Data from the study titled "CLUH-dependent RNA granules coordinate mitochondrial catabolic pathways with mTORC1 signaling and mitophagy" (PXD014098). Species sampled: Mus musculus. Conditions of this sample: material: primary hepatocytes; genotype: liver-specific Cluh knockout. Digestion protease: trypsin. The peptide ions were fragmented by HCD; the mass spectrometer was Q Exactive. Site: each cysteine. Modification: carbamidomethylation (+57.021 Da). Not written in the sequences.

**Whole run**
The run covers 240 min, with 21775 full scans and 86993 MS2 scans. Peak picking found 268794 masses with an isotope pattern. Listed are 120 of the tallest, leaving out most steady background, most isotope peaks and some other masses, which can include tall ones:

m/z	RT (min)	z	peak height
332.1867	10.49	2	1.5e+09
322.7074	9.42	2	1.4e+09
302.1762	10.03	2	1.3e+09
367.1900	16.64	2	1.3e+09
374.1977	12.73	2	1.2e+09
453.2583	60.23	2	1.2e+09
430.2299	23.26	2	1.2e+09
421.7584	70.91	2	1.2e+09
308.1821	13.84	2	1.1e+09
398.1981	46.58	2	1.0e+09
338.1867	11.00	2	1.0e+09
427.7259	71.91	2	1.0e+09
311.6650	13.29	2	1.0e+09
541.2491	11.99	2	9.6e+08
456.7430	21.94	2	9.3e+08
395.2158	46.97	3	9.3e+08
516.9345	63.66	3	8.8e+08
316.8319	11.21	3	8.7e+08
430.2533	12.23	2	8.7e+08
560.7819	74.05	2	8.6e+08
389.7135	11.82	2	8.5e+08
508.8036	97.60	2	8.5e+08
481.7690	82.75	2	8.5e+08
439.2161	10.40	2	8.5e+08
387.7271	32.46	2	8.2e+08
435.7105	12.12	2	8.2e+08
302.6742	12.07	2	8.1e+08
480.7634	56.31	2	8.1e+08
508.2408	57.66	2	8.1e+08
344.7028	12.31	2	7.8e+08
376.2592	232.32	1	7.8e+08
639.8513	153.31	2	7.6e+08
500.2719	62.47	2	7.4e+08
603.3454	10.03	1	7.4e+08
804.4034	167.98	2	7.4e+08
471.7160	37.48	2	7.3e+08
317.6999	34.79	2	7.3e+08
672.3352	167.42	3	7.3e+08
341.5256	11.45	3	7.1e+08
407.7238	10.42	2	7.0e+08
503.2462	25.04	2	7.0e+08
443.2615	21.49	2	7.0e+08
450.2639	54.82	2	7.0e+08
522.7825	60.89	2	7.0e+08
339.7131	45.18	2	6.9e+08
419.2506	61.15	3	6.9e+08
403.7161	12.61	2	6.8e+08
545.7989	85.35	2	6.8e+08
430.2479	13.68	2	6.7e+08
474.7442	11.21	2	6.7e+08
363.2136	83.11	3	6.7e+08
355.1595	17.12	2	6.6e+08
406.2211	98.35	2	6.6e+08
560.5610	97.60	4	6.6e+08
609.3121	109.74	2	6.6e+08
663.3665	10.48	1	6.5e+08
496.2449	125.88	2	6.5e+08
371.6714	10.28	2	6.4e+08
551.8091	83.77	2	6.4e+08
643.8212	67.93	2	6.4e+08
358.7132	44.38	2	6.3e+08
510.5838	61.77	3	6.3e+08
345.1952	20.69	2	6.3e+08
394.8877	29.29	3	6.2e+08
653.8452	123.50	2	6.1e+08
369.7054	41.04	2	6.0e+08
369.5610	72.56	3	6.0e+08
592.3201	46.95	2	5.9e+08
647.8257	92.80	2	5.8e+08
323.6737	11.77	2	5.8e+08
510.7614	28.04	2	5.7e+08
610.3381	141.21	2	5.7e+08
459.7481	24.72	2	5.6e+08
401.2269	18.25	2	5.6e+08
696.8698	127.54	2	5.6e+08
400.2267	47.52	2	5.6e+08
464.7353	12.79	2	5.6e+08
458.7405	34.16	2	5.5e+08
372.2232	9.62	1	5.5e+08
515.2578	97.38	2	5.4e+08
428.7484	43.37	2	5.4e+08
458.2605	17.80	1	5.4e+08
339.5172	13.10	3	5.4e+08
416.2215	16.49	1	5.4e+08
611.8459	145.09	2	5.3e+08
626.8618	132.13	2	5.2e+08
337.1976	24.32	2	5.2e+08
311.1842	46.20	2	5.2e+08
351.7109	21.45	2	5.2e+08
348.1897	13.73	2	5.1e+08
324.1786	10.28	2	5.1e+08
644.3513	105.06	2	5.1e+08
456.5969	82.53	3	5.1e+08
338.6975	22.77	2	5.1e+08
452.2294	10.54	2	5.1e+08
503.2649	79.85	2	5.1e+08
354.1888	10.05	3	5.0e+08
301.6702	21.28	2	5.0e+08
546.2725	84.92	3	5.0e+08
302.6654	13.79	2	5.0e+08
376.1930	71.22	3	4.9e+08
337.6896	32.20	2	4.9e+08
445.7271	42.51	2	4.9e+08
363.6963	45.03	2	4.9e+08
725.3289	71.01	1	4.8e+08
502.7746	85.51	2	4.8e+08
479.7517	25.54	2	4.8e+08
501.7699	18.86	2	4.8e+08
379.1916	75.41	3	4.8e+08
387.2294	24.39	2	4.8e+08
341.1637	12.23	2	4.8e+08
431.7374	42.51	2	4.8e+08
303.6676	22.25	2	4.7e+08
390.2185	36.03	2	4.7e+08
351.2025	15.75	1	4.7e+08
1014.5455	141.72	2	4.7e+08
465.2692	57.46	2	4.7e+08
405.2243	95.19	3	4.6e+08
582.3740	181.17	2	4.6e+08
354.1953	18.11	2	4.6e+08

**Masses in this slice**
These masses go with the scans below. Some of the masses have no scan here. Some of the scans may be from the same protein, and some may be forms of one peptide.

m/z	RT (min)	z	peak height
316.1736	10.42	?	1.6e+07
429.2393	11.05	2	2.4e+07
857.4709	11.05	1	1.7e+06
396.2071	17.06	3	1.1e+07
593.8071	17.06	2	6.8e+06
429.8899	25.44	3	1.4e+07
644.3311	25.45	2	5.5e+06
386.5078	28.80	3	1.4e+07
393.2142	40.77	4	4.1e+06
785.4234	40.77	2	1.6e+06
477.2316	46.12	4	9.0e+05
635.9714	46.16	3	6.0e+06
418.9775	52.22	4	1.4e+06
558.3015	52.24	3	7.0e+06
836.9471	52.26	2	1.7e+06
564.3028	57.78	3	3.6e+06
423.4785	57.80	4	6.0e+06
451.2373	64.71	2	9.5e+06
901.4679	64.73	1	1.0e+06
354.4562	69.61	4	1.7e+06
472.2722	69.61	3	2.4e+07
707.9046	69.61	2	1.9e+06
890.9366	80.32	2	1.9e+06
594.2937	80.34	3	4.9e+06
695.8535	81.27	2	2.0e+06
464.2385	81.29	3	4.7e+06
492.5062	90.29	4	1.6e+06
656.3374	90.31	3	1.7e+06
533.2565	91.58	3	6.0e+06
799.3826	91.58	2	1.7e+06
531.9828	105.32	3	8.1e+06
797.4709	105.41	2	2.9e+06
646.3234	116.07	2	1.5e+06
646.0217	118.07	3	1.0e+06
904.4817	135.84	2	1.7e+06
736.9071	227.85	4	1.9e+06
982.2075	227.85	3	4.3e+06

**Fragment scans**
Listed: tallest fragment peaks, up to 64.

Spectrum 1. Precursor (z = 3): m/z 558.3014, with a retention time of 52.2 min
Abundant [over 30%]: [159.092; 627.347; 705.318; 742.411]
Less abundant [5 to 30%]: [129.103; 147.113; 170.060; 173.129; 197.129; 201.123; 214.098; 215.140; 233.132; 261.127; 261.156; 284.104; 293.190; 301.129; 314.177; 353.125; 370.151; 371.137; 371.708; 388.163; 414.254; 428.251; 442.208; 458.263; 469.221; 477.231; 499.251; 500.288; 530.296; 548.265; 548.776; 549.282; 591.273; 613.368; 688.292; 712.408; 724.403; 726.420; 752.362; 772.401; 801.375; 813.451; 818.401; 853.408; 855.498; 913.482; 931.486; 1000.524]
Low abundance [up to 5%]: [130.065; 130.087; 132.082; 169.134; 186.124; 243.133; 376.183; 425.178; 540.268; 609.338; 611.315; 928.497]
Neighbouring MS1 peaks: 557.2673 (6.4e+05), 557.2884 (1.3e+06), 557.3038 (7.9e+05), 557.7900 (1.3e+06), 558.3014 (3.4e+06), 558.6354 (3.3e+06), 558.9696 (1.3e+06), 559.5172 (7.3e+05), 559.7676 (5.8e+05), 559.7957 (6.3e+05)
Explained peaks: b2++ at 129.10; y1-NH3 at 130.09; y1 at 147.11; b4++ at 186.12; y2 at 261.16; b7++ at 371.71; y3 at 376.18; b8++ at 428.25; y4 at 477.23; b5 at 500.29; y5 at 591.27; b6 at 613.37; y6-NH3 at 688.29; y6 at 705.32; b7-H2O at 724.40; b7 at 742.41; y7-NH3 at 801.38; y7 at 818.40; b8 at 855.50; y8-H2O at 913.48; y8 at 931.49
Possible sequences:
1) KKGGEIEILNNTDNK - 0.99
Source protein: Ras GTPase-activating-like protein IQGAP2 (Iqgap2, Q3UQ44)
Probably mixed in: WNSVPPASAGK [z=2] - b2 at 301.13; b3 at 388.16; y6 at 530.30; y7 at 627.35; y8 at 726.42; y9 at 813.45

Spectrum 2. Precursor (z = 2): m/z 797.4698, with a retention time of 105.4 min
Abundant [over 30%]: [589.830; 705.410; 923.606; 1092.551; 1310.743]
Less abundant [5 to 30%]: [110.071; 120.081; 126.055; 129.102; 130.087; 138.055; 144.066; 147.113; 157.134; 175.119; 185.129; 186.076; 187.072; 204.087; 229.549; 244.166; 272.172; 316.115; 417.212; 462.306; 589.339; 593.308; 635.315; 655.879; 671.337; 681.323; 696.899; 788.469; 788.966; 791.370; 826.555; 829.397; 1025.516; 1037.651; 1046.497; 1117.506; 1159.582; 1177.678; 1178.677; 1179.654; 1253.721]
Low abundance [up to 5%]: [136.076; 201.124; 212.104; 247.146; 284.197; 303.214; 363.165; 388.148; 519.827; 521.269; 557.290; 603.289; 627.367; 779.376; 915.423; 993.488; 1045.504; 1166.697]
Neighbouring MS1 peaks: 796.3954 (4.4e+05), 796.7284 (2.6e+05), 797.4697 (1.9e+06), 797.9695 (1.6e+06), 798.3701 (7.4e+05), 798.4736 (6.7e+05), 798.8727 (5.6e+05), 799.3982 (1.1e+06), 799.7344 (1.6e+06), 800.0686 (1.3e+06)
Explained peaks: y1-H2O at 129.10; y1-NH3 at 130.09; y1 at 147.11; a2 at 157.13; b2 at 185.13; internal TV at 201.12; internal NP at 212.10; b3 at 284.20; y2 at 303.21; internal GSEN at 388.15; y8++ at 462.31; b6 at 557.29; y11++ at 627.37; y12++ at 655.88; b7 at 671.34; y13-NH3++ at 696.90; y13++ at 705.41; parent-H2O++ at 788.47; parent-NH3++ at 788.97; y7 at 826.56; y8 at 923.61; y9 at 1037.65; y10 at 1166.70; y11 at 1253.72; y12 at 1310.74
Possible sequences:
1) ALVGSENPPLTVIRK - 0.99
Source protein: Ras GTPase-activating-like protein IQGAP2 (Iqgap2, Q3UQ44)

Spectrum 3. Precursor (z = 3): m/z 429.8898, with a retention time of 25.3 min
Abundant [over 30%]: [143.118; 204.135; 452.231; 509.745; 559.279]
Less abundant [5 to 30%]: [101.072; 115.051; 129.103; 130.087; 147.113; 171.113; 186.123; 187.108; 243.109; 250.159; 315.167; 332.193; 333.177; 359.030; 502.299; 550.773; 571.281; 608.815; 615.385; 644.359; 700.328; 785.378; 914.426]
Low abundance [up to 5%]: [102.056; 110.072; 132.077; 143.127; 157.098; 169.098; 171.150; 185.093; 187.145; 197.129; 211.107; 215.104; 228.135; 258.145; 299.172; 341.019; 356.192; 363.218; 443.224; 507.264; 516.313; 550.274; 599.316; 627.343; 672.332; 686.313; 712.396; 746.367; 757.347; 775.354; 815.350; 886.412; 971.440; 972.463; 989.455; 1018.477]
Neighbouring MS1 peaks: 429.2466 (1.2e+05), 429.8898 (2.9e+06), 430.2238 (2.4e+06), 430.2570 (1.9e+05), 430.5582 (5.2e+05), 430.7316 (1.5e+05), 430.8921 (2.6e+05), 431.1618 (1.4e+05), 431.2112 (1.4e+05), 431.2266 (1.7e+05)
Explained peaks: immonium E at 102.06; y1-H2O at 129.10; y1-NH3 at 130.09; a2 at 143.12; y1 at 147.11; b2 at 171.11; y2-H2O at 186.12; y2-NH3 at 187.11; y2 at 204.14; internal VD at 215.10; y3-H2O at 315.17; y3 at 333.18; b7-H2O++ at 356.19; y8-H2O++ at 443.22; y8++ at 452.23; y9++ at 509.75; y10-H2O++ at 550.27; y10-H2O++ M+1 at 550.77; y5 at 559.28; b11++ at 571.28; y11++ at 608.82; y9 at 1018.48
Possible sequences:
1) AVVDSRTPEEGK - 0.99
Source protein: Ras GTPase-activating-like protein IQGAP2 (Iqgap2, Q3UQ44)

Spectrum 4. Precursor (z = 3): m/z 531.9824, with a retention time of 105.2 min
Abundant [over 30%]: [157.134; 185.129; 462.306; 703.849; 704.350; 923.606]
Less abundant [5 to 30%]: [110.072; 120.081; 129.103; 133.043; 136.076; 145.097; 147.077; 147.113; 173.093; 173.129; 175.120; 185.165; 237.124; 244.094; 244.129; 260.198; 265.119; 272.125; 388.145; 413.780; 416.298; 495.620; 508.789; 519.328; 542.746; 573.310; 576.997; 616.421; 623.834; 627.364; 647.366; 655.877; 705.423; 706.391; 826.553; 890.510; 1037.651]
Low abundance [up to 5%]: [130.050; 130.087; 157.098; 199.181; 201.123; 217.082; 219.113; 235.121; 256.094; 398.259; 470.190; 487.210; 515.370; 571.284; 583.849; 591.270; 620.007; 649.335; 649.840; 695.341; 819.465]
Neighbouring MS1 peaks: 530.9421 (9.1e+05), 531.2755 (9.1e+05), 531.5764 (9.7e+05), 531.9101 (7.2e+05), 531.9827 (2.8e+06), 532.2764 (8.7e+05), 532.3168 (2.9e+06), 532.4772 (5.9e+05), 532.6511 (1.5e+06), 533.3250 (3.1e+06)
Same neutral mass as scan 2, at another charge and at about the same time. The peaks in common include that scan's b2, y1, y7, y8, y8++, y9, y11++ and y12++.
Explained peaks: y1-H2O at 129.10; y1-NH3 at 130.09; y1 at 147.11; internal VG at 157.10; a2 at 157.13; internal TV-CO at 173.13; b2 at 185.13; internal TV at 201.12; internal SE at 217.08; internal EN at 244.09; internal VGS at 244.13; internal GSEN at 388.15; y7++ at 413.78; y3 at 416.30; y8++ at 462.31; y4 at 515.37; y9++ at 519.33; y10++ at 583.85; y5 at 616.42; y11++ at 627.36; y12-NH3++ at 647.37; y12++ at 655.88; y7 at 826.55; y8 at 923.61; y9 at 1037.65
Possible sequences:
1) ALVGSENPPLTVIRK - 0.99
Source protein: Ras GTPase-activating-like protein IQGAP2 (Iqgap2, Q3UQ44)

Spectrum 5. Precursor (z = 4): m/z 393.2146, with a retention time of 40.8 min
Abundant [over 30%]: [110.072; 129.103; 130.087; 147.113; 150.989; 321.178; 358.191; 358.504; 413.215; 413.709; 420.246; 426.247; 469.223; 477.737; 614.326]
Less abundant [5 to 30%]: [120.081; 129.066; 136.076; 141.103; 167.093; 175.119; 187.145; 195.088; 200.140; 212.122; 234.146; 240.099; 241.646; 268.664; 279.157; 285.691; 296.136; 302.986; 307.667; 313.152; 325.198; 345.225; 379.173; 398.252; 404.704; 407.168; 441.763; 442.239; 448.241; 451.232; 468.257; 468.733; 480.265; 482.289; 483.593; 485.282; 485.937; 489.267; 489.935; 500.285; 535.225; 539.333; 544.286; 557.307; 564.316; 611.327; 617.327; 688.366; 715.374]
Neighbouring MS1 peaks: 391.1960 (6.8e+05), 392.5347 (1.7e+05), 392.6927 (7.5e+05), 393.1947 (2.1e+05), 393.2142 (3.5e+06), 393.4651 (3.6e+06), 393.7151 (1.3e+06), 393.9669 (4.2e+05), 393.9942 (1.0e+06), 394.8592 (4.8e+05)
Explained peaks: immonium H at 110.07; y1-H2O at 129.10; y1-NH3 at 130.09; y1 at 147.11; internal GH-CO at 167.09; internal GH at 195.09; a2 at 200.14; y2 at 234.15; y5++ at 279.16; internal TGH at 296.14; y6++ at 307.67; y3 at 321.18; y7++ at 358.19; y8-H2O++ at 413.22; y8-NH3++ at 413.71; y4 at 420.25; y12+++ at 448.24; b4-NH3 at 468.26; y9-H2O++ at 477.74; b4 at 485.28; y13+++ at 485.94; internal RTLE at 500.29; y5 at 557.31; y6 at 614.33; y7 at 715.37
Possible sequences:
1) NLRTLEQTGHVSSK - 0.99
Source protein: Ras GTPase-activating-like protein IQGAP2 (Iqgap2, Q3UQ44)

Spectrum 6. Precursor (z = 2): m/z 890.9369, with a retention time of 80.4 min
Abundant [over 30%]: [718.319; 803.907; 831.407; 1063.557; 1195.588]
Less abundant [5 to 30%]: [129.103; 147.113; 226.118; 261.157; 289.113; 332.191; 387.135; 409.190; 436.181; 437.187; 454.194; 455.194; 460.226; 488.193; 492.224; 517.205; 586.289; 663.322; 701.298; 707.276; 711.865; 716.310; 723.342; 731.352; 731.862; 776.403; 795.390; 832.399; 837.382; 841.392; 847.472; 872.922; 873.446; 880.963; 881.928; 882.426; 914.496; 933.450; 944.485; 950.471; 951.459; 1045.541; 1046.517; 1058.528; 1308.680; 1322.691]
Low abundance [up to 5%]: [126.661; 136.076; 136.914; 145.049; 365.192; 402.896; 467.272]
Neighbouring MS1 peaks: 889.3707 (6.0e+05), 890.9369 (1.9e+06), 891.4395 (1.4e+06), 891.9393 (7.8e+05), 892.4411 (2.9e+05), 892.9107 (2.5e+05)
Explained peaks: y1-H2O at 129.10; y1 at 147.11; y2 at 261.16; y3 at 332.19; internal NIH at 365.19; internal PEC at 387.14; b5-H2O at 455.19; y4 at 492.22; b6 at 586.29; internal PSNIHN at 663.32; y6-NH3 at 701.30; y12++ at 711.87; y6 at 718.32; b7 at 723.34; y14-NH3++ at 795.39; y14++ at 803.91; y7 at 831.41; b8 at 837.38; parent-H2O++ at 881.93; parent-NH3++ at 882.43; b9-NH3 at 933.45; y8 at 944.49; b9 at 950.47; b10-H2O at 1045.54; b10-NH3 at 1046.52; y9 at 1058.53; b10 at 1063.56; y10 at 1195.59; y11 at 1308.68
Possible sequences:
1) SSPSNIHNILPECANK - 0.99
Source protein: Ras GTPase-activating-like protein IQGAP2 (Iqgap2, Q3UQ44)

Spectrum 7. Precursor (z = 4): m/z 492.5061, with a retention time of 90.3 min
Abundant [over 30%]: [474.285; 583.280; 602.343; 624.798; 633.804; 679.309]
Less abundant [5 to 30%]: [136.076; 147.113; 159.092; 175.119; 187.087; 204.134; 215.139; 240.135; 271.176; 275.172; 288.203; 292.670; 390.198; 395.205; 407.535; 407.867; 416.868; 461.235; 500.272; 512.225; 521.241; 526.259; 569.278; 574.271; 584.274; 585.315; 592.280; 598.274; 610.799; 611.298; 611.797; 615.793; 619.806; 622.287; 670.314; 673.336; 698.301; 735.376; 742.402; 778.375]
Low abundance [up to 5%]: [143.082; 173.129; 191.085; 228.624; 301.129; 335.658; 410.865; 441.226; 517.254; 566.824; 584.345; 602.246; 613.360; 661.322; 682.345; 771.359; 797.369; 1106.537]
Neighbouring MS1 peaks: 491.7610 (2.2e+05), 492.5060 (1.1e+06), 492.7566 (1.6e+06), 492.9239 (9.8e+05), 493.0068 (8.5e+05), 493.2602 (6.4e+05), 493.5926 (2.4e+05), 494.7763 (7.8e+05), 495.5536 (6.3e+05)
Explained peaks: immonium W at 159.09; y1 at 175.12; b3-H2O at 240.14; y2-NH3 at 271.18; y2 at 288.20; b4 at 395.21; y3 at 474.29; b9-H2O++ at 517.25; b9++ at 526.26; b10-H2O++ at 574.27; b10++ at 583.28; y4-NH3 at 585.32; y4 at 602.34; b11-H2O++ at 624.80; b11++ at 633.80
Possible sequences:
1) SGLHFRHTDNTVQWLR - 0.99
Source protein: Ras GTPase-activating-like protein IQGAP2 (Iqgap2, Q3UQ44)

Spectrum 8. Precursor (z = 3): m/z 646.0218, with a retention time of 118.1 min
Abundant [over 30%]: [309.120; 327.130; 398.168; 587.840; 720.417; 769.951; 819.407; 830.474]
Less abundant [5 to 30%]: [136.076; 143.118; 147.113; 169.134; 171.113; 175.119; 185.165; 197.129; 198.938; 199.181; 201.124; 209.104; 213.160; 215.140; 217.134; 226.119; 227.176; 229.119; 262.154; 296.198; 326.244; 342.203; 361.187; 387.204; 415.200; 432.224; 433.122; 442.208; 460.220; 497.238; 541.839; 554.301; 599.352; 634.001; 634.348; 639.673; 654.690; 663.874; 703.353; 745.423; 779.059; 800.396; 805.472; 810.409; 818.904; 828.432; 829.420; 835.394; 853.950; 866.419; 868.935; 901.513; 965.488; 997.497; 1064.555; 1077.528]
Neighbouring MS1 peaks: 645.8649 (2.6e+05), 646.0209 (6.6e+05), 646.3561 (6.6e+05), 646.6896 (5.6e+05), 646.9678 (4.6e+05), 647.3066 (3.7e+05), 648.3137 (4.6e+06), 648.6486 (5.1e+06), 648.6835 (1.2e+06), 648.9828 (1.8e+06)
Explained peaks: y1 at 147.11; b3-H2O at 309.12; b3 at 327.13; internal VIE at 342.20; b4 at 398.17; b5 at 497.24; y9++ at 541.84; y10++ at 599.35; y11++ at 663.87; y12++ at 720.42; y13++ at 769.95; y14++ at 805.47
Possible sequences:
1) [Gln->pyro-Glu]-QSQAVIEDARLPLEQKK - 0.90
Source protein: Ras GTPase-activating-like protein IQGAP2 (Iqgap2, Q3UQ44)

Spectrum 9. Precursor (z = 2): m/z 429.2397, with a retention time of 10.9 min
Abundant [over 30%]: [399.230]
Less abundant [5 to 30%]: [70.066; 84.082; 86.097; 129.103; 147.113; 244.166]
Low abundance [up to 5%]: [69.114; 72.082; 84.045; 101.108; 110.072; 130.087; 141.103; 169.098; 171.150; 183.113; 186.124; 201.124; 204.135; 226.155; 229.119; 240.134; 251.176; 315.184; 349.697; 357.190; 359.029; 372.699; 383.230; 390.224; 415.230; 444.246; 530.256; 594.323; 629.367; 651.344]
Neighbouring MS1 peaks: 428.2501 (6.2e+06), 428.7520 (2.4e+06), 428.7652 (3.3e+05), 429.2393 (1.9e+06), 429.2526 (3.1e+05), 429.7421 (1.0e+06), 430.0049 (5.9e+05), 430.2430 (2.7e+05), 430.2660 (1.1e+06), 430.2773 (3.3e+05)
Explained peaks: immonium P at 70.07; immonium E-H2O at 84.05; immonium K-NH3 at 84.08; immonium L/I at 86.10; immonium K at 101.11; y1-H2O at 129.10; y1-NH3 at 130.09; y1 at 147.11; a2 at 201.12; y2-H2O at 226.16; b2 at 229.12; y2 at 244.17; y6++ at 315.18; y7++ at 372.70; y4 at 444.25; y6 at 629.37
Possible sequences:
1) LDGKAEPK - 0.98
Source protein: Ras GTPase-activating-like protein IQGAP2 (Iqgap2, Q3UQ44)

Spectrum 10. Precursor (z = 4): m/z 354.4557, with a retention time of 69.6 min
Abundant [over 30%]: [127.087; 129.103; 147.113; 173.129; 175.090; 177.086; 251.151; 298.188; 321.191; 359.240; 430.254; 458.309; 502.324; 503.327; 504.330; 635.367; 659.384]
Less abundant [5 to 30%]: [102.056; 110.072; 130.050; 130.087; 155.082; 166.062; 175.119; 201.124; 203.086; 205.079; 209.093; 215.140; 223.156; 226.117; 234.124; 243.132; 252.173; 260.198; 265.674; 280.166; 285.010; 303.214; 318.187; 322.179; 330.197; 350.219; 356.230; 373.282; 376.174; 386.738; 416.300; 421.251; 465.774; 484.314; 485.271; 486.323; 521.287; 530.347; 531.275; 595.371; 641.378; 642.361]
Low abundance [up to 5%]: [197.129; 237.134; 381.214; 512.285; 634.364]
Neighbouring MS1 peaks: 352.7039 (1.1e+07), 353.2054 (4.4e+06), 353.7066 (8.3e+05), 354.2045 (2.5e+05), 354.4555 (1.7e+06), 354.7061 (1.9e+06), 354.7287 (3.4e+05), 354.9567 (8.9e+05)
Explained peaks: immonium E at 102.06; y1-H2O at 129.10; y1-NH3 at 130.09; y1 at 147.11; b2-NH3 at 226.12; y4++ at 265.67; y2 at 303.21; y5-H2O++ at 321.19; y5++ at 330.20; b3 at 356.23; y6++ at 386.74; y3 at 416.30; y7-H2O++ at 421.25; y7++ at 430.25; y8++ at 465.77; b4 at 485.27; y9-H2O++ at 521.29; y4 at 530.35; y5-H2O at 641.38; y5-NH3 at 642.36; y5 at 659.38
Possible sequences:
1) NKLEASIENLRK - 0.99
Source protein: Ras GTPase-activating-like protein IQGAP2 (Iqgap2, Q3UQ44)

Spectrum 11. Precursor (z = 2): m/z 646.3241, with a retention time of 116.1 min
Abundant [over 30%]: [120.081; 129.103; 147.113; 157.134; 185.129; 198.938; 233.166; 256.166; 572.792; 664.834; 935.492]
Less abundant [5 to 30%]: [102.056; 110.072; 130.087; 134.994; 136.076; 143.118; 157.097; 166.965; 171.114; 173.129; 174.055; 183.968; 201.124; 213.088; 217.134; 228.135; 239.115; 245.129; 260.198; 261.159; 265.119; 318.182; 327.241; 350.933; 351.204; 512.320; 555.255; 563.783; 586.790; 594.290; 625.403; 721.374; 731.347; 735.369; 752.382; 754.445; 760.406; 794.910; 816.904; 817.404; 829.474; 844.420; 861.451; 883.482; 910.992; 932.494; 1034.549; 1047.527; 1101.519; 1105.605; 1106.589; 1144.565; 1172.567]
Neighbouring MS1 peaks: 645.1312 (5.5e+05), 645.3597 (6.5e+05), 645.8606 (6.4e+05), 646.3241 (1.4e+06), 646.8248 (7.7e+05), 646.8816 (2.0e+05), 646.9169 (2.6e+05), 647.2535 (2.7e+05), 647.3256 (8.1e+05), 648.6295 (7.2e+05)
Explained peaks: immonium E at 102.06; immonium F at 120.08; y1-H2O at 129.10; y1-NH3 at 130.09; y1 at 147.11; a2 at 217.13; b2 at 245.13; y2 at 260.20; y10-H2O++ at 563.78; y10++ at 572.79; y6 at 760.41; y7-NH3 at 844.42; y7 at 861.45; y8 at 932.49; y9 at 1047.53; y10 at 1144.57
Possible sequences:
1) FPDATEEELLK - 0.99
Source protein: Ras GTPase-activating-like protein IQGAP2 (Iqgap2, Q3UQ44)

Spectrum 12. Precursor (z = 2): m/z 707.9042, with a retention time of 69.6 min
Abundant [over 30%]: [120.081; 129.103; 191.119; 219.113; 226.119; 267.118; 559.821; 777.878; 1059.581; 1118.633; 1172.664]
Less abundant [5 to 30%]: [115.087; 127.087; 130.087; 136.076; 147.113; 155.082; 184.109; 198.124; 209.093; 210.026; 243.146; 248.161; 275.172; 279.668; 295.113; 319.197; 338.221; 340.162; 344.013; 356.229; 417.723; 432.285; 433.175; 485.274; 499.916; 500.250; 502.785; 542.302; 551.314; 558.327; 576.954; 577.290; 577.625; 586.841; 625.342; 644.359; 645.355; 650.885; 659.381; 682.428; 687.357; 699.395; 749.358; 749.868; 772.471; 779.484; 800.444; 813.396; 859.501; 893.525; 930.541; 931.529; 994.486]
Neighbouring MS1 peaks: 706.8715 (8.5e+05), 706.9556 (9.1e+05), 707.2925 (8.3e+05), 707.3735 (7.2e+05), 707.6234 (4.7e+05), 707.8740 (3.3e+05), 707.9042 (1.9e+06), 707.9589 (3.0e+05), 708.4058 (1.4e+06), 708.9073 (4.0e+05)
The same neutral mass as scan 10, in a different charge state and at about the same time. Recurring here: scan 10's b3, b4, y1 and y5.
Explained peaks: y1-H2O at 129.10; y1-NH3 at 130.09; y1 at 147.11; b2-NH3 at 226.12; b2 at 243.15; b3-H2O at 338.22; b3 at 356.23; b4 at 485.27; y10++ at 586.84; y11++ at 650.89; y5 at 659.38; parent-NH3++ at 699.40; y6 at 772.47; y7 at 859.50; y8 at 930.54; y9 at 1059.58; y10 at 1172.66
Possible sequences:
1) NKLEASIENLRK - 0.99
Source protein: Ras GTPase-activating-like protein IQGAP2 (Iqgap2, Q3UQ44)
Probably mixed in: YMPQNPHIIATK [z=2] - y2 at 248.16; b2 at 295.11; y3 at 319.20; y4 at 432.29; y6 at 682.43; y7 at 779.48; y8 at 893.53; y10 at 1118.63

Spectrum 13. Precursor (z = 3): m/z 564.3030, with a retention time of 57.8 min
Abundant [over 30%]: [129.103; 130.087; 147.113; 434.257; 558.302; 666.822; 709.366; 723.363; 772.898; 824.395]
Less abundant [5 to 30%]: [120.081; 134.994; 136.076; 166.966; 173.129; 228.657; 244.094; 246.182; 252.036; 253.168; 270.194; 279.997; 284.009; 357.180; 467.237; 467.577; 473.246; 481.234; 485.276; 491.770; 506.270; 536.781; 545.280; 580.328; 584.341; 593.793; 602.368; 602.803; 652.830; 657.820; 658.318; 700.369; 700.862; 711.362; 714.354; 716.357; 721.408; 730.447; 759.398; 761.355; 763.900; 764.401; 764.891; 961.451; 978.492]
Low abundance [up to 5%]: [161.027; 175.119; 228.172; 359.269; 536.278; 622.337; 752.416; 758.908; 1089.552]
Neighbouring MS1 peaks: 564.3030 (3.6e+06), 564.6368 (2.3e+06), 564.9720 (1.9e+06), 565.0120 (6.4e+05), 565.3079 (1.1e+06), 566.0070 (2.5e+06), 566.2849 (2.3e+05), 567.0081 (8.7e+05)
Explained peaks: immonium F at 120.08; y1-H2O at 129.10; y1-NH3 at 130.09; immonium Y at 136.08; y1 at 147.11; y2-H2O at 228.17; internal NE at 244.09; y2 at 246.18; b2-NH3 at 253.17; b2 at 270.19; internal NEI at 357.18; y3 at 359.27; y7++ at 434.26; b7++ at 481.23; internal KNEI at 485.28; y8++ at 491.77; b8-H2O++ at 536.28; b8++ at 545.28; parent-H2O+++ at 558.30; b4 at 580.33; y5-H2O at 584.34; b9-NH3++ at 593.79; b10-H2O++ at 657.82; b10-H2O++ M+1 at 658.32; b10++ at 666.82; b5 at 709.37; y11++ at 711.36; b11-H2O++ at 714.35; b11++ at 723.36; y6 at 730.45; b12-H2O++ at 763.90; b12-H2O++ M+1 at 764.40; b12++ at 772.90; b6 at 824.40; b7 at 961.45; b8 at 1089.55
Possible sequences:
1) LRYFEDHKNEIVK - 0.99
Source protein: Ras GTPase-activating-like protein IQGAP2 (Iqgap2, Q3UQ44)

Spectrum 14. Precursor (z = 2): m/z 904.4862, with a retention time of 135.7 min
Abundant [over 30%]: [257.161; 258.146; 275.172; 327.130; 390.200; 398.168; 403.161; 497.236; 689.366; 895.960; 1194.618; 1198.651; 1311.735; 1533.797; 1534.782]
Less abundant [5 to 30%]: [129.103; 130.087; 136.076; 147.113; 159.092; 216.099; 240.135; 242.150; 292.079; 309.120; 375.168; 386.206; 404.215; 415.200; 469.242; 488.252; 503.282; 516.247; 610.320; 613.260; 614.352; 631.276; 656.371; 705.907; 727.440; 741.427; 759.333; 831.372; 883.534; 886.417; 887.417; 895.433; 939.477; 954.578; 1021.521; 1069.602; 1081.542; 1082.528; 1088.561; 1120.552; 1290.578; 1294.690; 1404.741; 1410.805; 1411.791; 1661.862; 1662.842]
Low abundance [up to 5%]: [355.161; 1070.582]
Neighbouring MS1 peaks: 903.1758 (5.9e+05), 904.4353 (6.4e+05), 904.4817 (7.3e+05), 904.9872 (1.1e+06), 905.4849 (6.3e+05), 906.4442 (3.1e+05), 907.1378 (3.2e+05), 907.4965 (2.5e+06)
Compared with scan 8, this peptide measures about 128.09 Da lighter. Recurring here: scan 8's b3, b4, b5 and y1. Moved by the same mass, divided by the ion's charge: scan 8's y12++ to 656.37 (y11++ here), y13++ to 705.91 (y12++ here), y14++ to 741.43 (y13++ here).
Explained peaks: y1-H2O at 129.10; y1-NH3 at 130.09; y1 at 147.11; internal SQ at 216.10; y2-H2O at 257.16; y2-NH3 at 258.15; y2 at 275.17; b3-H2O at 309.12; b3 at 327.13; y3-H2O at 386.21; b4 at 398.17; y3 at 404.22; a5 at 469.24; b5 at 497.24; b6 at 610.32; y5 at 614.35; y11++ at 656.37; y12++ at 705.91; y6 at 727.44; y13++ at 741.43; y7 at 883.53; parent-NH3++ at 895.96; y8 at 954.58; y9 at 1069.60; b10 at 1081.54; b11 at 1194.62; y10 at 1198.65; y11-NH3 at 1294.69; y11 at 1311.74; b13 at 1404.74; y12 at 1410.81; b14 at 1533.80; b15 at 1661.86
Possible sequences:
1) [Gln->pyro-Glu]-QSQAVIEDARLPLEQK - 0.99
Source protein: Ras GTPase-activating-like protein IQGAP2 (Iqgap2, Q3UQ44)

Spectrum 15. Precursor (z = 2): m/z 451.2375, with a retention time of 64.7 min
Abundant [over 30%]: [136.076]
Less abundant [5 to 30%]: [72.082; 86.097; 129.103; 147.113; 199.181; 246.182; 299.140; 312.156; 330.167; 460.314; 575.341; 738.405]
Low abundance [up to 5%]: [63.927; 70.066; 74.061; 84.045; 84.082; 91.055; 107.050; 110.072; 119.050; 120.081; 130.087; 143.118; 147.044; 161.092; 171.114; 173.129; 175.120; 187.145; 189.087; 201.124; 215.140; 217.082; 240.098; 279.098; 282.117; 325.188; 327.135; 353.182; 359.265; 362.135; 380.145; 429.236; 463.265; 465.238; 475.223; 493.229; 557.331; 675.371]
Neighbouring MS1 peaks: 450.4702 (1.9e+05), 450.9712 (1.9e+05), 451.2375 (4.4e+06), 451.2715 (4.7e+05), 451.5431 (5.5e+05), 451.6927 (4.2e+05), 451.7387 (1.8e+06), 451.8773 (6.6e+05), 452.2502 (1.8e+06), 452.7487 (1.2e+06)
Explained peaks: immonium V at 72.08; immonium T at 74.06; immonium K-NH3 at 84.08; immonium L/I at 86.10; y1-H2O at 129.10; y1-NH3 at 130.09; immonium Y at 136.08; y1 at 147.11; internal TL-CO at 187.15; internal DT-CO at 189.09; internal TL at 215.14; internal DT at 217.08; y2 at 246.18; internal YD at 279.10; a2 at 299.14; internal DTL-H2O at 312.16; b2 at 327.14; internal DTL at 330.17; y3 at 359.27; internal YDT-H2O at 362.14; internal YDT at 380.15; internal DTLV at 429.24; y4 at 460.31; internal YDTL at 493.23; y5-H2O at 557.33; y5 at 575.34; y6 at 738.41
Possible sequences:
1) YYDTLVK - 0.99
Source protein: Ras GTPase-activating-like protein IQGAP2 (Iqgap2, Q3UQ44)

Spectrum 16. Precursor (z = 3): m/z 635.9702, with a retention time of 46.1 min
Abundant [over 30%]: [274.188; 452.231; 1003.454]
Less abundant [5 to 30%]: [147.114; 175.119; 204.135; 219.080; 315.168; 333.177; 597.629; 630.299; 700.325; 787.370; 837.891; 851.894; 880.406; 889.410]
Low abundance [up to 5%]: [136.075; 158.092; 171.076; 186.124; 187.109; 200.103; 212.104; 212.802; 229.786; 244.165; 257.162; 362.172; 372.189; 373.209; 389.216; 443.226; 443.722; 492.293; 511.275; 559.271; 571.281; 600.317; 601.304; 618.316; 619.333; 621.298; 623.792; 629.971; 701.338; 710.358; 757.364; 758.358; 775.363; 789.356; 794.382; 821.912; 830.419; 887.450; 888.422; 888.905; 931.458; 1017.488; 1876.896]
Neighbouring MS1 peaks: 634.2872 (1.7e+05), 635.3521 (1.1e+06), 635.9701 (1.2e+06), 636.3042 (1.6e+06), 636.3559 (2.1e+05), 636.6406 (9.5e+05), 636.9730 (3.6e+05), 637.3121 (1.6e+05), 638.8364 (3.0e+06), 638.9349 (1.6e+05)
Relative to scan 3, the neutral mass is about 618.24 Da heavier. Shared peaks include that scan's y1, y2, y3, y5 and y8++. Shifted by that mass, divided by the ion's charge: scan 3's b2 to 789.36 (b7 here), b11++ to 880.41 (b16++ here).
Explained peaks: y1 at 147.11; y2-H2O at 186.12; y2-NH3 at 187.11; y2 at 204.14; a2 at 219.08; y3-H2O at 315.17; y3 at 333.18; y8-H2O++ at 443.23; y8-NH3++ at 443.72; y8++ at 452.23; y5 at 559.27; y16+++ at 597.63; b11++ at 623.79; parent-H2O+++ at 629.97; parent-NH3+++ at 630.30; b14++ at 787.37; b7 at 789.36; y15-NH3++ at 821.91; y15++ at 830.42; b15++ at 851.89; b16++ at 880.41; b8 at 888.42; b9 at 1003.45
Possible sequences:
1) DMESRAVVDSRTPEEGK - 0.99
Source protein: Ras GTPase-activating-like protein IQGAP2 (Iqgap2, Q3UQ44)

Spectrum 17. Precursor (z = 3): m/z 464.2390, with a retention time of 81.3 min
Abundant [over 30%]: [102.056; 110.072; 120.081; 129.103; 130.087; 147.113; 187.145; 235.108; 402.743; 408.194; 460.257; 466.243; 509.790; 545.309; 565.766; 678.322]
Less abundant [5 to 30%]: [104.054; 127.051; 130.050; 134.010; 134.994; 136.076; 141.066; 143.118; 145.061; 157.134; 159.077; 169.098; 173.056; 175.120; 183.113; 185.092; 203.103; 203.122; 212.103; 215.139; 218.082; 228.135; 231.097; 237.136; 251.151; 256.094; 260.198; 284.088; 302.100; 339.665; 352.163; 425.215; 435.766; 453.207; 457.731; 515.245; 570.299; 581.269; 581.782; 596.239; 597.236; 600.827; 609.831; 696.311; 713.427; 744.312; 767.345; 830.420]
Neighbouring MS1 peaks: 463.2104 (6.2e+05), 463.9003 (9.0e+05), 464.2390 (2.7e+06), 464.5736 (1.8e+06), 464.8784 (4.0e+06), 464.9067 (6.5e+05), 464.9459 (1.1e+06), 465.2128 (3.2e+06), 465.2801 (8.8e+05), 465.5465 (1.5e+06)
Explained peaks: immonium E at 102.06; immonium M at 104.05; y1-H2O at 129.10; y1-NH3 at 130.09; a2 at 145.06; y1 at 147.11; b2 at 173.06; y2 at 260.20; b3-H2O at 284.09; b3 at 302.10; y7++ at 402.74; y8++ at 460.26; y9++ at 509.79; y10++ at 545.31; y11-H2O++ at 600.83; y11++ at 609.83
Possible sequences:
1) DGEAVDGRSLMIK - 0.99
Source protein: Ras GTPase-activating-like protein IQGAP2 (Iqgap2, Q3UQ44)

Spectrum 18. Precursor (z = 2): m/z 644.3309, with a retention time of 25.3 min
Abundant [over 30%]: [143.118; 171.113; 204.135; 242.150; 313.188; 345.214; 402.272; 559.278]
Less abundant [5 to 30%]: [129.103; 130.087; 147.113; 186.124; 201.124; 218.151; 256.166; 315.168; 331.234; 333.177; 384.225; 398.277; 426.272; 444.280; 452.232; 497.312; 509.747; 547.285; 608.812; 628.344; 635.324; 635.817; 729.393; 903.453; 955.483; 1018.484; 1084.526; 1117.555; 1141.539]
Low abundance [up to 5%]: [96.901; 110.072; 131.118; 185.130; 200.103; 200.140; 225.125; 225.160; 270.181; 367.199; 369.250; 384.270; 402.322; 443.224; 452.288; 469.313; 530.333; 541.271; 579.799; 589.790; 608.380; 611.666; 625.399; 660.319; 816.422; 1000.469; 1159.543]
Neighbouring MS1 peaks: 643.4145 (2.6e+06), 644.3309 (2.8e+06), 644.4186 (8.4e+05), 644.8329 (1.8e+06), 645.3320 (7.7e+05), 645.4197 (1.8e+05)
Same neutral mass as scan 3, in a different charge state and at about the same time. Recurring here: that scan's y1, y2, y3, y5, y8++, y9, y9++ and y11++.
Explained peaks: y1-H2O at 129.10; y1-NH3 at 130.09; a2 at 143.12; y1 at 147.11; b2 at 171.11; y2-H2O at 186.12; y2 at 204.14; b3 at 270.18; y3-H2O at 315.17; y3 at 333.18; b4-H2O at 367.20; y8-H2O++ at 443.22; y8++ at 452.23; y9++ at 509.75; y5-H2O at 541.27; y5 at 559.28; y11++ at 608.81; b6 at 628.34; parent-H2O++ at 635.32; parent-NH3++ at 635.82; y6 at 660.32; b7 at 729.39; y7 at 816.42; y8 at 903.45; b9 at 955.48; y9-H2O at 1000.47; y9 at 1018.48; b10 at 1084.53; y10 at 1117.56; b11 at 1141.54
Possible sequences:
1) AVVDSRTPEEGK - 0.99
Source protein: Ras GTPase-activating-like protein IQGAP2 (Iqgap2, Q3UQ44)

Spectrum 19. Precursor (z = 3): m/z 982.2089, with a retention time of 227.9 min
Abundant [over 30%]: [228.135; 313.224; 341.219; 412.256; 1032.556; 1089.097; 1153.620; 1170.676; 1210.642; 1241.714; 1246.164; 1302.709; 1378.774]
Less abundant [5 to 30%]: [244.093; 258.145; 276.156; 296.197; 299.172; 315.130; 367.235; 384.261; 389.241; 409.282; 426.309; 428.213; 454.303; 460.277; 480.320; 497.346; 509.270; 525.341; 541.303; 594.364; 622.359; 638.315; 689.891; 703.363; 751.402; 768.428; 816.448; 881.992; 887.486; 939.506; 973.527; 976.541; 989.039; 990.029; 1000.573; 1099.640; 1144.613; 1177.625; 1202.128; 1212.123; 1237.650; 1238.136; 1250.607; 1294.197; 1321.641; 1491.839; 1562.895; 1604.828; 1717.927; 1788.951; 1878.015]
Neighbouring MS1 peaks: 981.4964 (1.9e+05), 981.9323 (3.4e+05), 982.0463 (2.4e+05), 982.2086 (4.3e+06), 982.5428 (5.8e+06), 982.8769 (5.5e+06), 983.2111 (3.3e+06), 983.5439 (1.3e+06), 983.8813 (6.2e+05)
Explained peaks: b3 at 228.14; internal NE at 244.09; y2-H2O at 258.15; y2 at 276.16; internal LAN at 299.17; a4 at 313.22; internal ANE at 315.13; b4 at 341.22; y3 at 389.24; internal ILAN at 412.26; a5 at 426.31; internal LANE at 428.21; b5 at 454.30; y4 at 460.28; a6 at 497.35; b6 at 525.34; b7-NH3 at 622.36; y13++ at 689.89; y6 at 703.36; b8-NH3 at 751.40; b8 at 768.43; y7 at 816.45; y17++ at 881.99; y8 at 887.49; y18++ at 939.51; parent-NH3+++ at 976.54; y19++ at 989.04; y9 at 1000.57; y20++ at 1032.56; y21++ at 1089.10; y10 at 1099.64; y22-H2O++ at 1144.61; y22++ at 1153.62; y11 at 1170.68; y23-NH3++ at 1202.13; y23++ at 1210.64; y24-NH3++ at 1237.65; y12 at 1241.71; y24++ at 1246.16; y25-NH3++ at 1294.20; y25++ at 1302.71; y13 at 1378.77; y15 at 1562.90; y18 at 1878.02
Possible sequences:
1) IGGILANELSVDEAALHAAVIAINEAIEK - 0.99
Source protein: Ras GTPase-activating-like protein IQGAP2 (Iqgap2, Q3UQ44)

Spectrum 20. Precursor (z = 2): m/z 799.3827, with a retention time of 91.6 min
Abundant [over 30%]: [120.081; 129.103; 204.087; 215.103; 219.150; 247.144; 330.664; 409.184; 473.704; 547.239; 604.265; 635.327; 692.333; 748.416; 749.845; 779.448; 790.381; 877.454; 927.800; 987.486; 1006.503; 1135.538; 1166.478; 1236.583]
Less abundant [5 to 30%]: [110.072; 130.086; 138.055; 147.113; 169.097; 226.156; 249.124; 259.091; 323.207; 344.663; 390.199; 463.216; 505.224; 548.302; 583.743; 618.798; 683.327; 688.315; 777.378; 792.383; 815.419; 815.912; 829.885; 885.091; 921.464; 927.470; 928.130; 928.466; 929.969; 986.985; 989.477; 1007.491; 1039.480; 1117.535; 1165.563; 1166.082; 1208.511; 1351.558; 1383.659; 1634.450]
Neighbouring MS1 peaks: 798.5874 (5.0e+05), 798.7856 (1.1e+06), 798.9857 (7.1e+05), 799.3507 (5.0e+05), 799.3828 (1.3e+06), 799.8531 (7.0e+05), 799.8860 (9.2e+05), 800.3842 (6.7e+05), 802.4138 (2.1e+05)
Explained peaks: immonium F at 120.08; y1-H2O at 129.10; y1-NH3 at 130.09; y1 at 147.11; b2 at 215.10; internal FT at 249.12; internal EE at 259.09; b4 at 463.22; y4 at 548.30; y10++ at 618.80; y5 at 635.33; y11-H2O++ at 683.33; y11++ at 692.33; y6 at 748.42; y12++ at 749.85; parent-H2O++ at 790.38; y7 at 877.45; y8-NH3 at 989.48; y8 at 1006.50; y9-H2O at 1117.54; y9 at 1135.54; y10 at 1236.58; y11 at 1383.66
Possible sequences:
1) VDFTEEEISNMRK - 0.99
Source protein: Ras GTPase-activating-like protein IQGAP2 (Iqgap2, Q3UQ44)

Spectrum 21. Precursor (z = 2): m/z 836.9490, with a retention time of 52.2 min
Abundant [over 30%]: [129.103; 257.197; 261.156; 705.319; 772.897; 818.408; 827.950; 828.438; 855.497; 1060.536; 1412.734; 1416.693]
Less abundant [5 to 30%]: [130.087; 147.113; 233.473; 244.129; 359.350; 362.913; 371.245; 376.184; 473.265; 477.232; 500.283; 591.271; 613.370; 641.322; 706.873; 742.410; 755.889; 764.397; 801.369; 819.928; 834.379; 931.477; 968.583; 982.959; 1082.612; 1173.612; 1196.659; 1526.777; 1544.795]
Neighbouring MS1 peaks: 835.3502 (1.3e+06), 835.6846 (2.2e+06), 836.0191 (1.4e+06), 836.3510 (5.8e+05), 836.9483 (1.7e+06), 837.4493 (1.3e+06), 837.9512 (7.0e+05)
The same neutral mass as scan 1, in a different charge state and at about the same time. Recurring here: that scan's y1, y2, y3, y4, y5, y6, y7 and y8.
Explained peaks: y1-H2O at 129.10; y1-NH3 at 130.09; y1 at 147.11; y2-NH3 at 244.13; b2 at 257.20; y2 at 261.16; b4 at 371.25; y3 at 376.18; y4 at 477.23; b5 at 500.28; y5 at 591.27; b6 at 613.37; y6 at 705.32; b13++ at 706.87; b7 at 742.41; y14-NH3++ at 764.40; y14++ at 772.90; y7-NH3 at 801.37; y7 at 818.41; parent-H2O++ at 827.95; parent-NH3++ at 828.44; b8 at 855.50; y8 at 931.48; b9 at 968.58; y9 at 1060.54; b10 at 1082.61; y10 at 1173.61; b11 at 1196.66; b13 at 1412.73; y13 at 1416.69; b14 at 1526.78; y14 at 1544.80
Possible sequences:
1) KKGGEIEILNNTDNK - 0.99
Source protein: Ras GTPase-activating-like protein IQGAP2 (Iqgap2, Q3UQ44)

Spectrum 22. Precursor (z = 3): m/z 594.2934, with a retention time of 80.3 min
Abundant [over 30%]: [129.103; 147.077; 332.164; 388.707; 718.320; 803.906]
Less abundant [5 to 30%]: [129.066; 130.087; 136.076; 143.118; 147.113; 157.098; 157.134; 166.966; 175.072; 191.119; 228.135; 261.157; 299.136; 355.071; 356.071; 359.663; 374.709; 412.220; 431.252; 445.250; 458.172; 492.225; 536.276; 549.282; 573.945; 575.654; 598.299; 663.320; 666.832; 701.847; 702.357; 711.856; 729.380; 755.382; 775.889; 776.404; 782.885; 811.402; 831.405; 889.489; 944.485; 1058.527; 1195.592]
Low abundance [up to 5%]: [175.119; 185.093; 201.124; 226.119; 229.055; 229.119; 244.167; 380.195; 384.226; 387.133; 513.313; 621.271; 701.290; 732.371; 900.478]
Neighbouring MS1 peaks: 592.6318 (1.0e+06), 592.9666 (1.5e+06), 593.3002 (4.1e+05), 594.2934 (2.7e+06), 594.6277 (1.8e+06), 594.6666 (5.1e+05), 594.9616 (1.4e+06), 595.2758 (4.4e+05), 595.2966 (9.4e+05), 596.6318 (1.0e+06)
Same neutral mass as scan 6, in a different charge state and at about the same time. Shared peaks include that scan's y4, y6, y7, y8, y9, y10, y12++ and y14++.
Explained peaks: y1-H2O at 129.10; y1-NH3 at 130.09; a2 at 147.08; y1 at 147.11; internal SP-CO at 157.10; b2 at 175.07; internal SP at 185.09; internal NI at 228.14; y2 at 261.16; internal PSN at 299.14; y6++ at 359.66; internal PEC at 387.13; internal PSNI at 412.22; internal PECA at 458.17; y4 at 492.23; y14+++ at 536.28; internal PSNIH at 549.28; y10++ at 598.30; y5 at 621.27; internal PSNIHN at 663.32; y6-NH3 at 701.29; y12++ at 711.86; y6 at 718.32; y13++ at 755.38; y14++ at 803.91; y7 at 831.41; y8 at 944.49; y9 at 1058.53; y10 at 1195.59
Possible sequences:
1) SSPSNIHNILPECANK - 0.99
Source protein: Ras GTPase-activating-like protein IQGAP2 (Iqgap2, Q3UQ44)

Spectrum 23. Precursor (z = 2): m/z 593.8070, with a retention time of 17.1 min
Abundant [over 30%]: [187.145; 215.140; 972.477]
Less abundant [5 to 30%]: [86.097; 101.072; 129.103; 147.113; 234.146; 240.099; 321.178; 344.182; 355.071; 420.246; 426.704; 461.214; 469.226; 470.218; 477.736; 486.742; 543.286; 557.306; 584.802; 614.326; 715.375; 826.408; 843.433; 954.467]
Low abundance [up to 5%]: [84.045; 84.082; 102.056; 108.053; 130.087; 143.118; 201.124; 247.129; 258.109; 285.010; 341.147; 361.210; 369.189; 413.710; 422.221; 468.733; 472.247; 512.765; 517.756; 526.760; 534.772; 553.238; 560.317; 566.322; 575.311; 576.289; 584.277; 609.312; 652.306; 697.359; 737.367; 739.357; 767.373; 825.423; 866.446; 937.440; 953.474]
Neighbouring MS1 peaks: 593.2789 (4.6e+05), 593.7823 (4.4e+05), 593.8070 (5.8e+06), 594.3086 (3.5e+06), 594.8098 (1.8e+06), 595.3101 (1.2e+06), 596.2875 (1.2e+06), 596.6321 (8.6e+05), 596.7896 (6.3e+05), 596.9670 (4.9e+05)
Against scan 5, this peptide measures about 383.23 Da lighter. Recurring here: that scan's y1, y2, y3, y4, y5, y6 and y7.
Explained peaks: immonium E-H2O at 84.05; immonium K-NH3 at 84.08; immonium L/I at 86.10; immonium Q at 101.07; immonium E at 102.06; y1-H2O at 129.10; y1-NH3 at 130.09; y1 at 147.11; a2 at 187.15; b2 at 215.14; y2 at 234.15; internal EQ-H2O at 240.10; internal EQ at 258.11; y3 at 321.18; b3 at 344.18; y8-NH3++ at 413.71; y4 at 420.25; y8++ at 422.22; y9-H2O++ at 477.74; y9++ at 486.74; y10-NH3++ at 534.77; y10++ at 543.29; y5 at 557.31; parent-H2O++ at 584.80; y6 at 614.33; y7-H2O at 697.36; y7 at 715.38; b7 at 767.37; y8-H2O at 825.42; y8-NH3 at 826.41; y8 at 843.43; b8 at 866.45; b9 at 953.47; y9-H2O at 954.47; y9 at 972.48
Possible sequences:
1) TLEQTGHVSSK - 0.99
Source protein: Ras GTPase-activating-like protein IQGAP2 (Iqgap2, Q3UQ44)

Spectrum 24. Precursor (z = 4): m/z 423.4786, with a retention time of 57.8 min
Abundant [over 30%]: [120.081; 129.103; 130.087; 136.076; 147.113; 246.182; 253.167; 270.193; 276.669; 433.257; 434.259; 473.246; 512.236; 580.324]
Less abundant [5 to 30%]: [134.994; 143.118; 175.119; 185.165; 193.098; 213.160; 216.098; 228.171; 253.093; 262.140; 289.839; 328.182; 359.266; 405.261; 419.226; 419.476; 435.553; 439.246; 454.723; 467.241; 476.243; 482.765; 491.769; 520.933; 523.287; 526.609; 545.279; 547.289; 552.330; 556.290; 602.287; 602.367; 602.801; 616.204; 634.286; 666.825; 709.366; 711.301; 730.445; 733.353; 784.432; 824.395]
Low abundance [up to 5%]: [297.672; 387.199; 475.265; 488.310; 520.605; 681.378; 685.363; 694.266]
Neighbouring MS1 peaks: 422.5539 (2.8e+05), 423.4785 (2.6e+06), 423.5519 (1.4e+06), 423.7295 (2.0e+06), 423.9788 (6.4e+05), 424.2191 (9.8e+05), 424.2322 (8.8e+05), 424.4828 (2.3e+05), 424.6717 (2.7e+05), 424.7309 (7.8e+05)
The same neutral mass as scan 13, in a different charge state and at about the same time. Recurring here: scan 13's b8++, b10++, y1, y2, y3, y6, y7++ and y8++.
Explained peaks: immonium F at 120.08; y1-H2O at 129.10; y1-NH3 at 130.09; immonium Y at 136.08; y1 at 147.11; internal IV-CO at 185.17; internal IV at 213.16; y2-H2O at 228.17; y2 at 246.18; internal DH at 253.09; b2-NH3 at 253.17; b2 at 270.19; y7+++ at 289.84; y8+++ at 328.18; y3 at 359.27; a3 at 405.26; parent-NH3++++ at 419.23; parent-NH3++++ M+1 at 419.48; b3 at 433.26; y7++ at 434.26; internal RYF at 467.24; y8-H2O++ at 482.77; y4 at 488.31; y8++ at 491.77; y12+++ at 526.61; b8++ at 545.28; y9-H2O++ at 547.29; a4 at 552.33; y9++ at 556.29; b4 at 580.32; b10++ at 666.83; a5 at 681.38; b5 at 709.37; y6 at 730.45; b6 at 824.40
Possible sequences:
1) LRYFEDHKNEIVK - 0.99
Source protein: Ras GTPase-activating-like protein IQGAP2 (Iqgap2, Q3UQ44)

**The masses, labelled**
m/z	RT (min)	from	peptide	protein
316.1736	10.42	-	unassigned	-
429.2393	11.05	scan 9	LDGKAEPK	Iqgap2
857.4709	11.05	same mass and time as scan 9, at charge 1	LDGKAEPK	Iqgap2
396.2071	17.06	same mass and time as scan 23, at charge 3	TLEQTGHVSSK	Iqgap2
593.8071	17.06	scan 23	TLEQTGHVSSK	Iqgap2
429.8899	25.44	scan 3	AVVDSRTPEEGK	Iqgap2
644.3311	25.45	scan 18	AVVDSRTPEEGK	Iqgap2
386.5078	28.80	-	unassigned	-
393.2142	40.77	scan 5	NLRTLEQTGHVSSK	Iqgap2
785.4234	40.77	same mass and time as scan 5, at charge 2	NLRTLEQTGHVSSK	Iqgap2
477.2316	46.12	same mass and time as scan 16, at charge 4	DMESRAVVDSRTPEEGK	Iqgap2
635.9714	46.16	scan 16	DMESRAVVDSRTPEEGK	Iqgap2
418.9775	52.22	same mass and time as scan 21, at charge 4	KKGGEIEILNNTDNK	Iqgap2
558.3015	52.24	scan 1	KKGGEIEILNNTDNK	Iqgap2
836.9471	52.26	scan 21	KKGGEIEILNNTDNK	Iqgap2
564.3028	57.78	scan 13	LRYFEDHKNEIVK	Iqgap2
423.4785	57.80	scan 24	LRYFEDHKNEIVK	Iqgap2
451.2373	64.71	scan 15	YYDTLVK	Iqgap2
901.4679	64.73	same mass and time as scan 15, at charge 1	YYDTLVK	Iqgap2
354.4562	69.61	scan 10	NKLEASIENLRK	Iqgap2
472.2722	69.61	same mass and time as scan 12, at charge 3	NKLEASIENLRK	Iqgap2
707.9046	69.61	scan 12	NKLEASIENLRK	Iqgap2
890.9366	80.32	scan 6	SSPSNIHNILPECANK	Iqgap2
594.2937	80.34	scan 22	SSPSNIHNILPECANK	Iqgap2
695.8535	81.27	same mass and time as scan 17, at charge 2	DGEAVDGRSLMIK	Iqgap2
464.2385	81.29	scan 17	DGEAVDGRSLMIK	Iqgap2
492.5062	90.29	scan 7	SGLHFRHTDNTVQWLR	Iqgap2
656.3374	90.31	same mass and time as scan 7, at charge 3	SGLHFRHTDNTVQWLR	Iqgap2
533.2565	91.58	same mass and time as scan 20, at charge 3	VDFTEEEISNMRK	Iqgap2
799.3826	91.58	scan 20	VDFTEEEISNMRK	Iqgap2
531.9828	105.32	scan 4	ALVGSENPPLTVIRK	Iqgap2
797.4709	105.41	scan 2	ALVGSENPPLTVIRK	Iqgap2
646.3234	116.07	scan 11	FPDATEEELLK	Iqgap2
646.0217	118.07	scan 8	[Gln->pyro-Glu]-QSQAVIEDARLPLEQKK	Iqgap2
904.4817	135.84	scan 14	[Gln->pyro-Glu]-QSQAVIEDARLPLEQK	Iqgap2
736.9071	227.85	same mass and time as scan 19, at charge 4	IGGILANELSVDEAALHAAVIAINEAIEK	Iqgap2
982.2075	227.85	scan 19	IGGILANELSVDEAALHAAVIAINEAIEK	Iqgap2

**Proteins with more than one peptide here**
- Scans 1, 2, 3, 4, 5, 6, 7, 8, 9, 10, 11, 12, 13, 14, 15, 16, 17, 18, 19, 20, 21, 22, 23 and 24: 18 peptides of Ras GTPase-activating-like protein IQGAP2 (Iqgap2, Q3UQ44). These scans cover residues 103-118, 172-184, 199-227, 563-585, 744-756, 772-786, 855-869, 1042-1053, 1088-1098, 1290-1302, 1338-1371, 1377-1390 and 1464-1471 of its 1575 residues.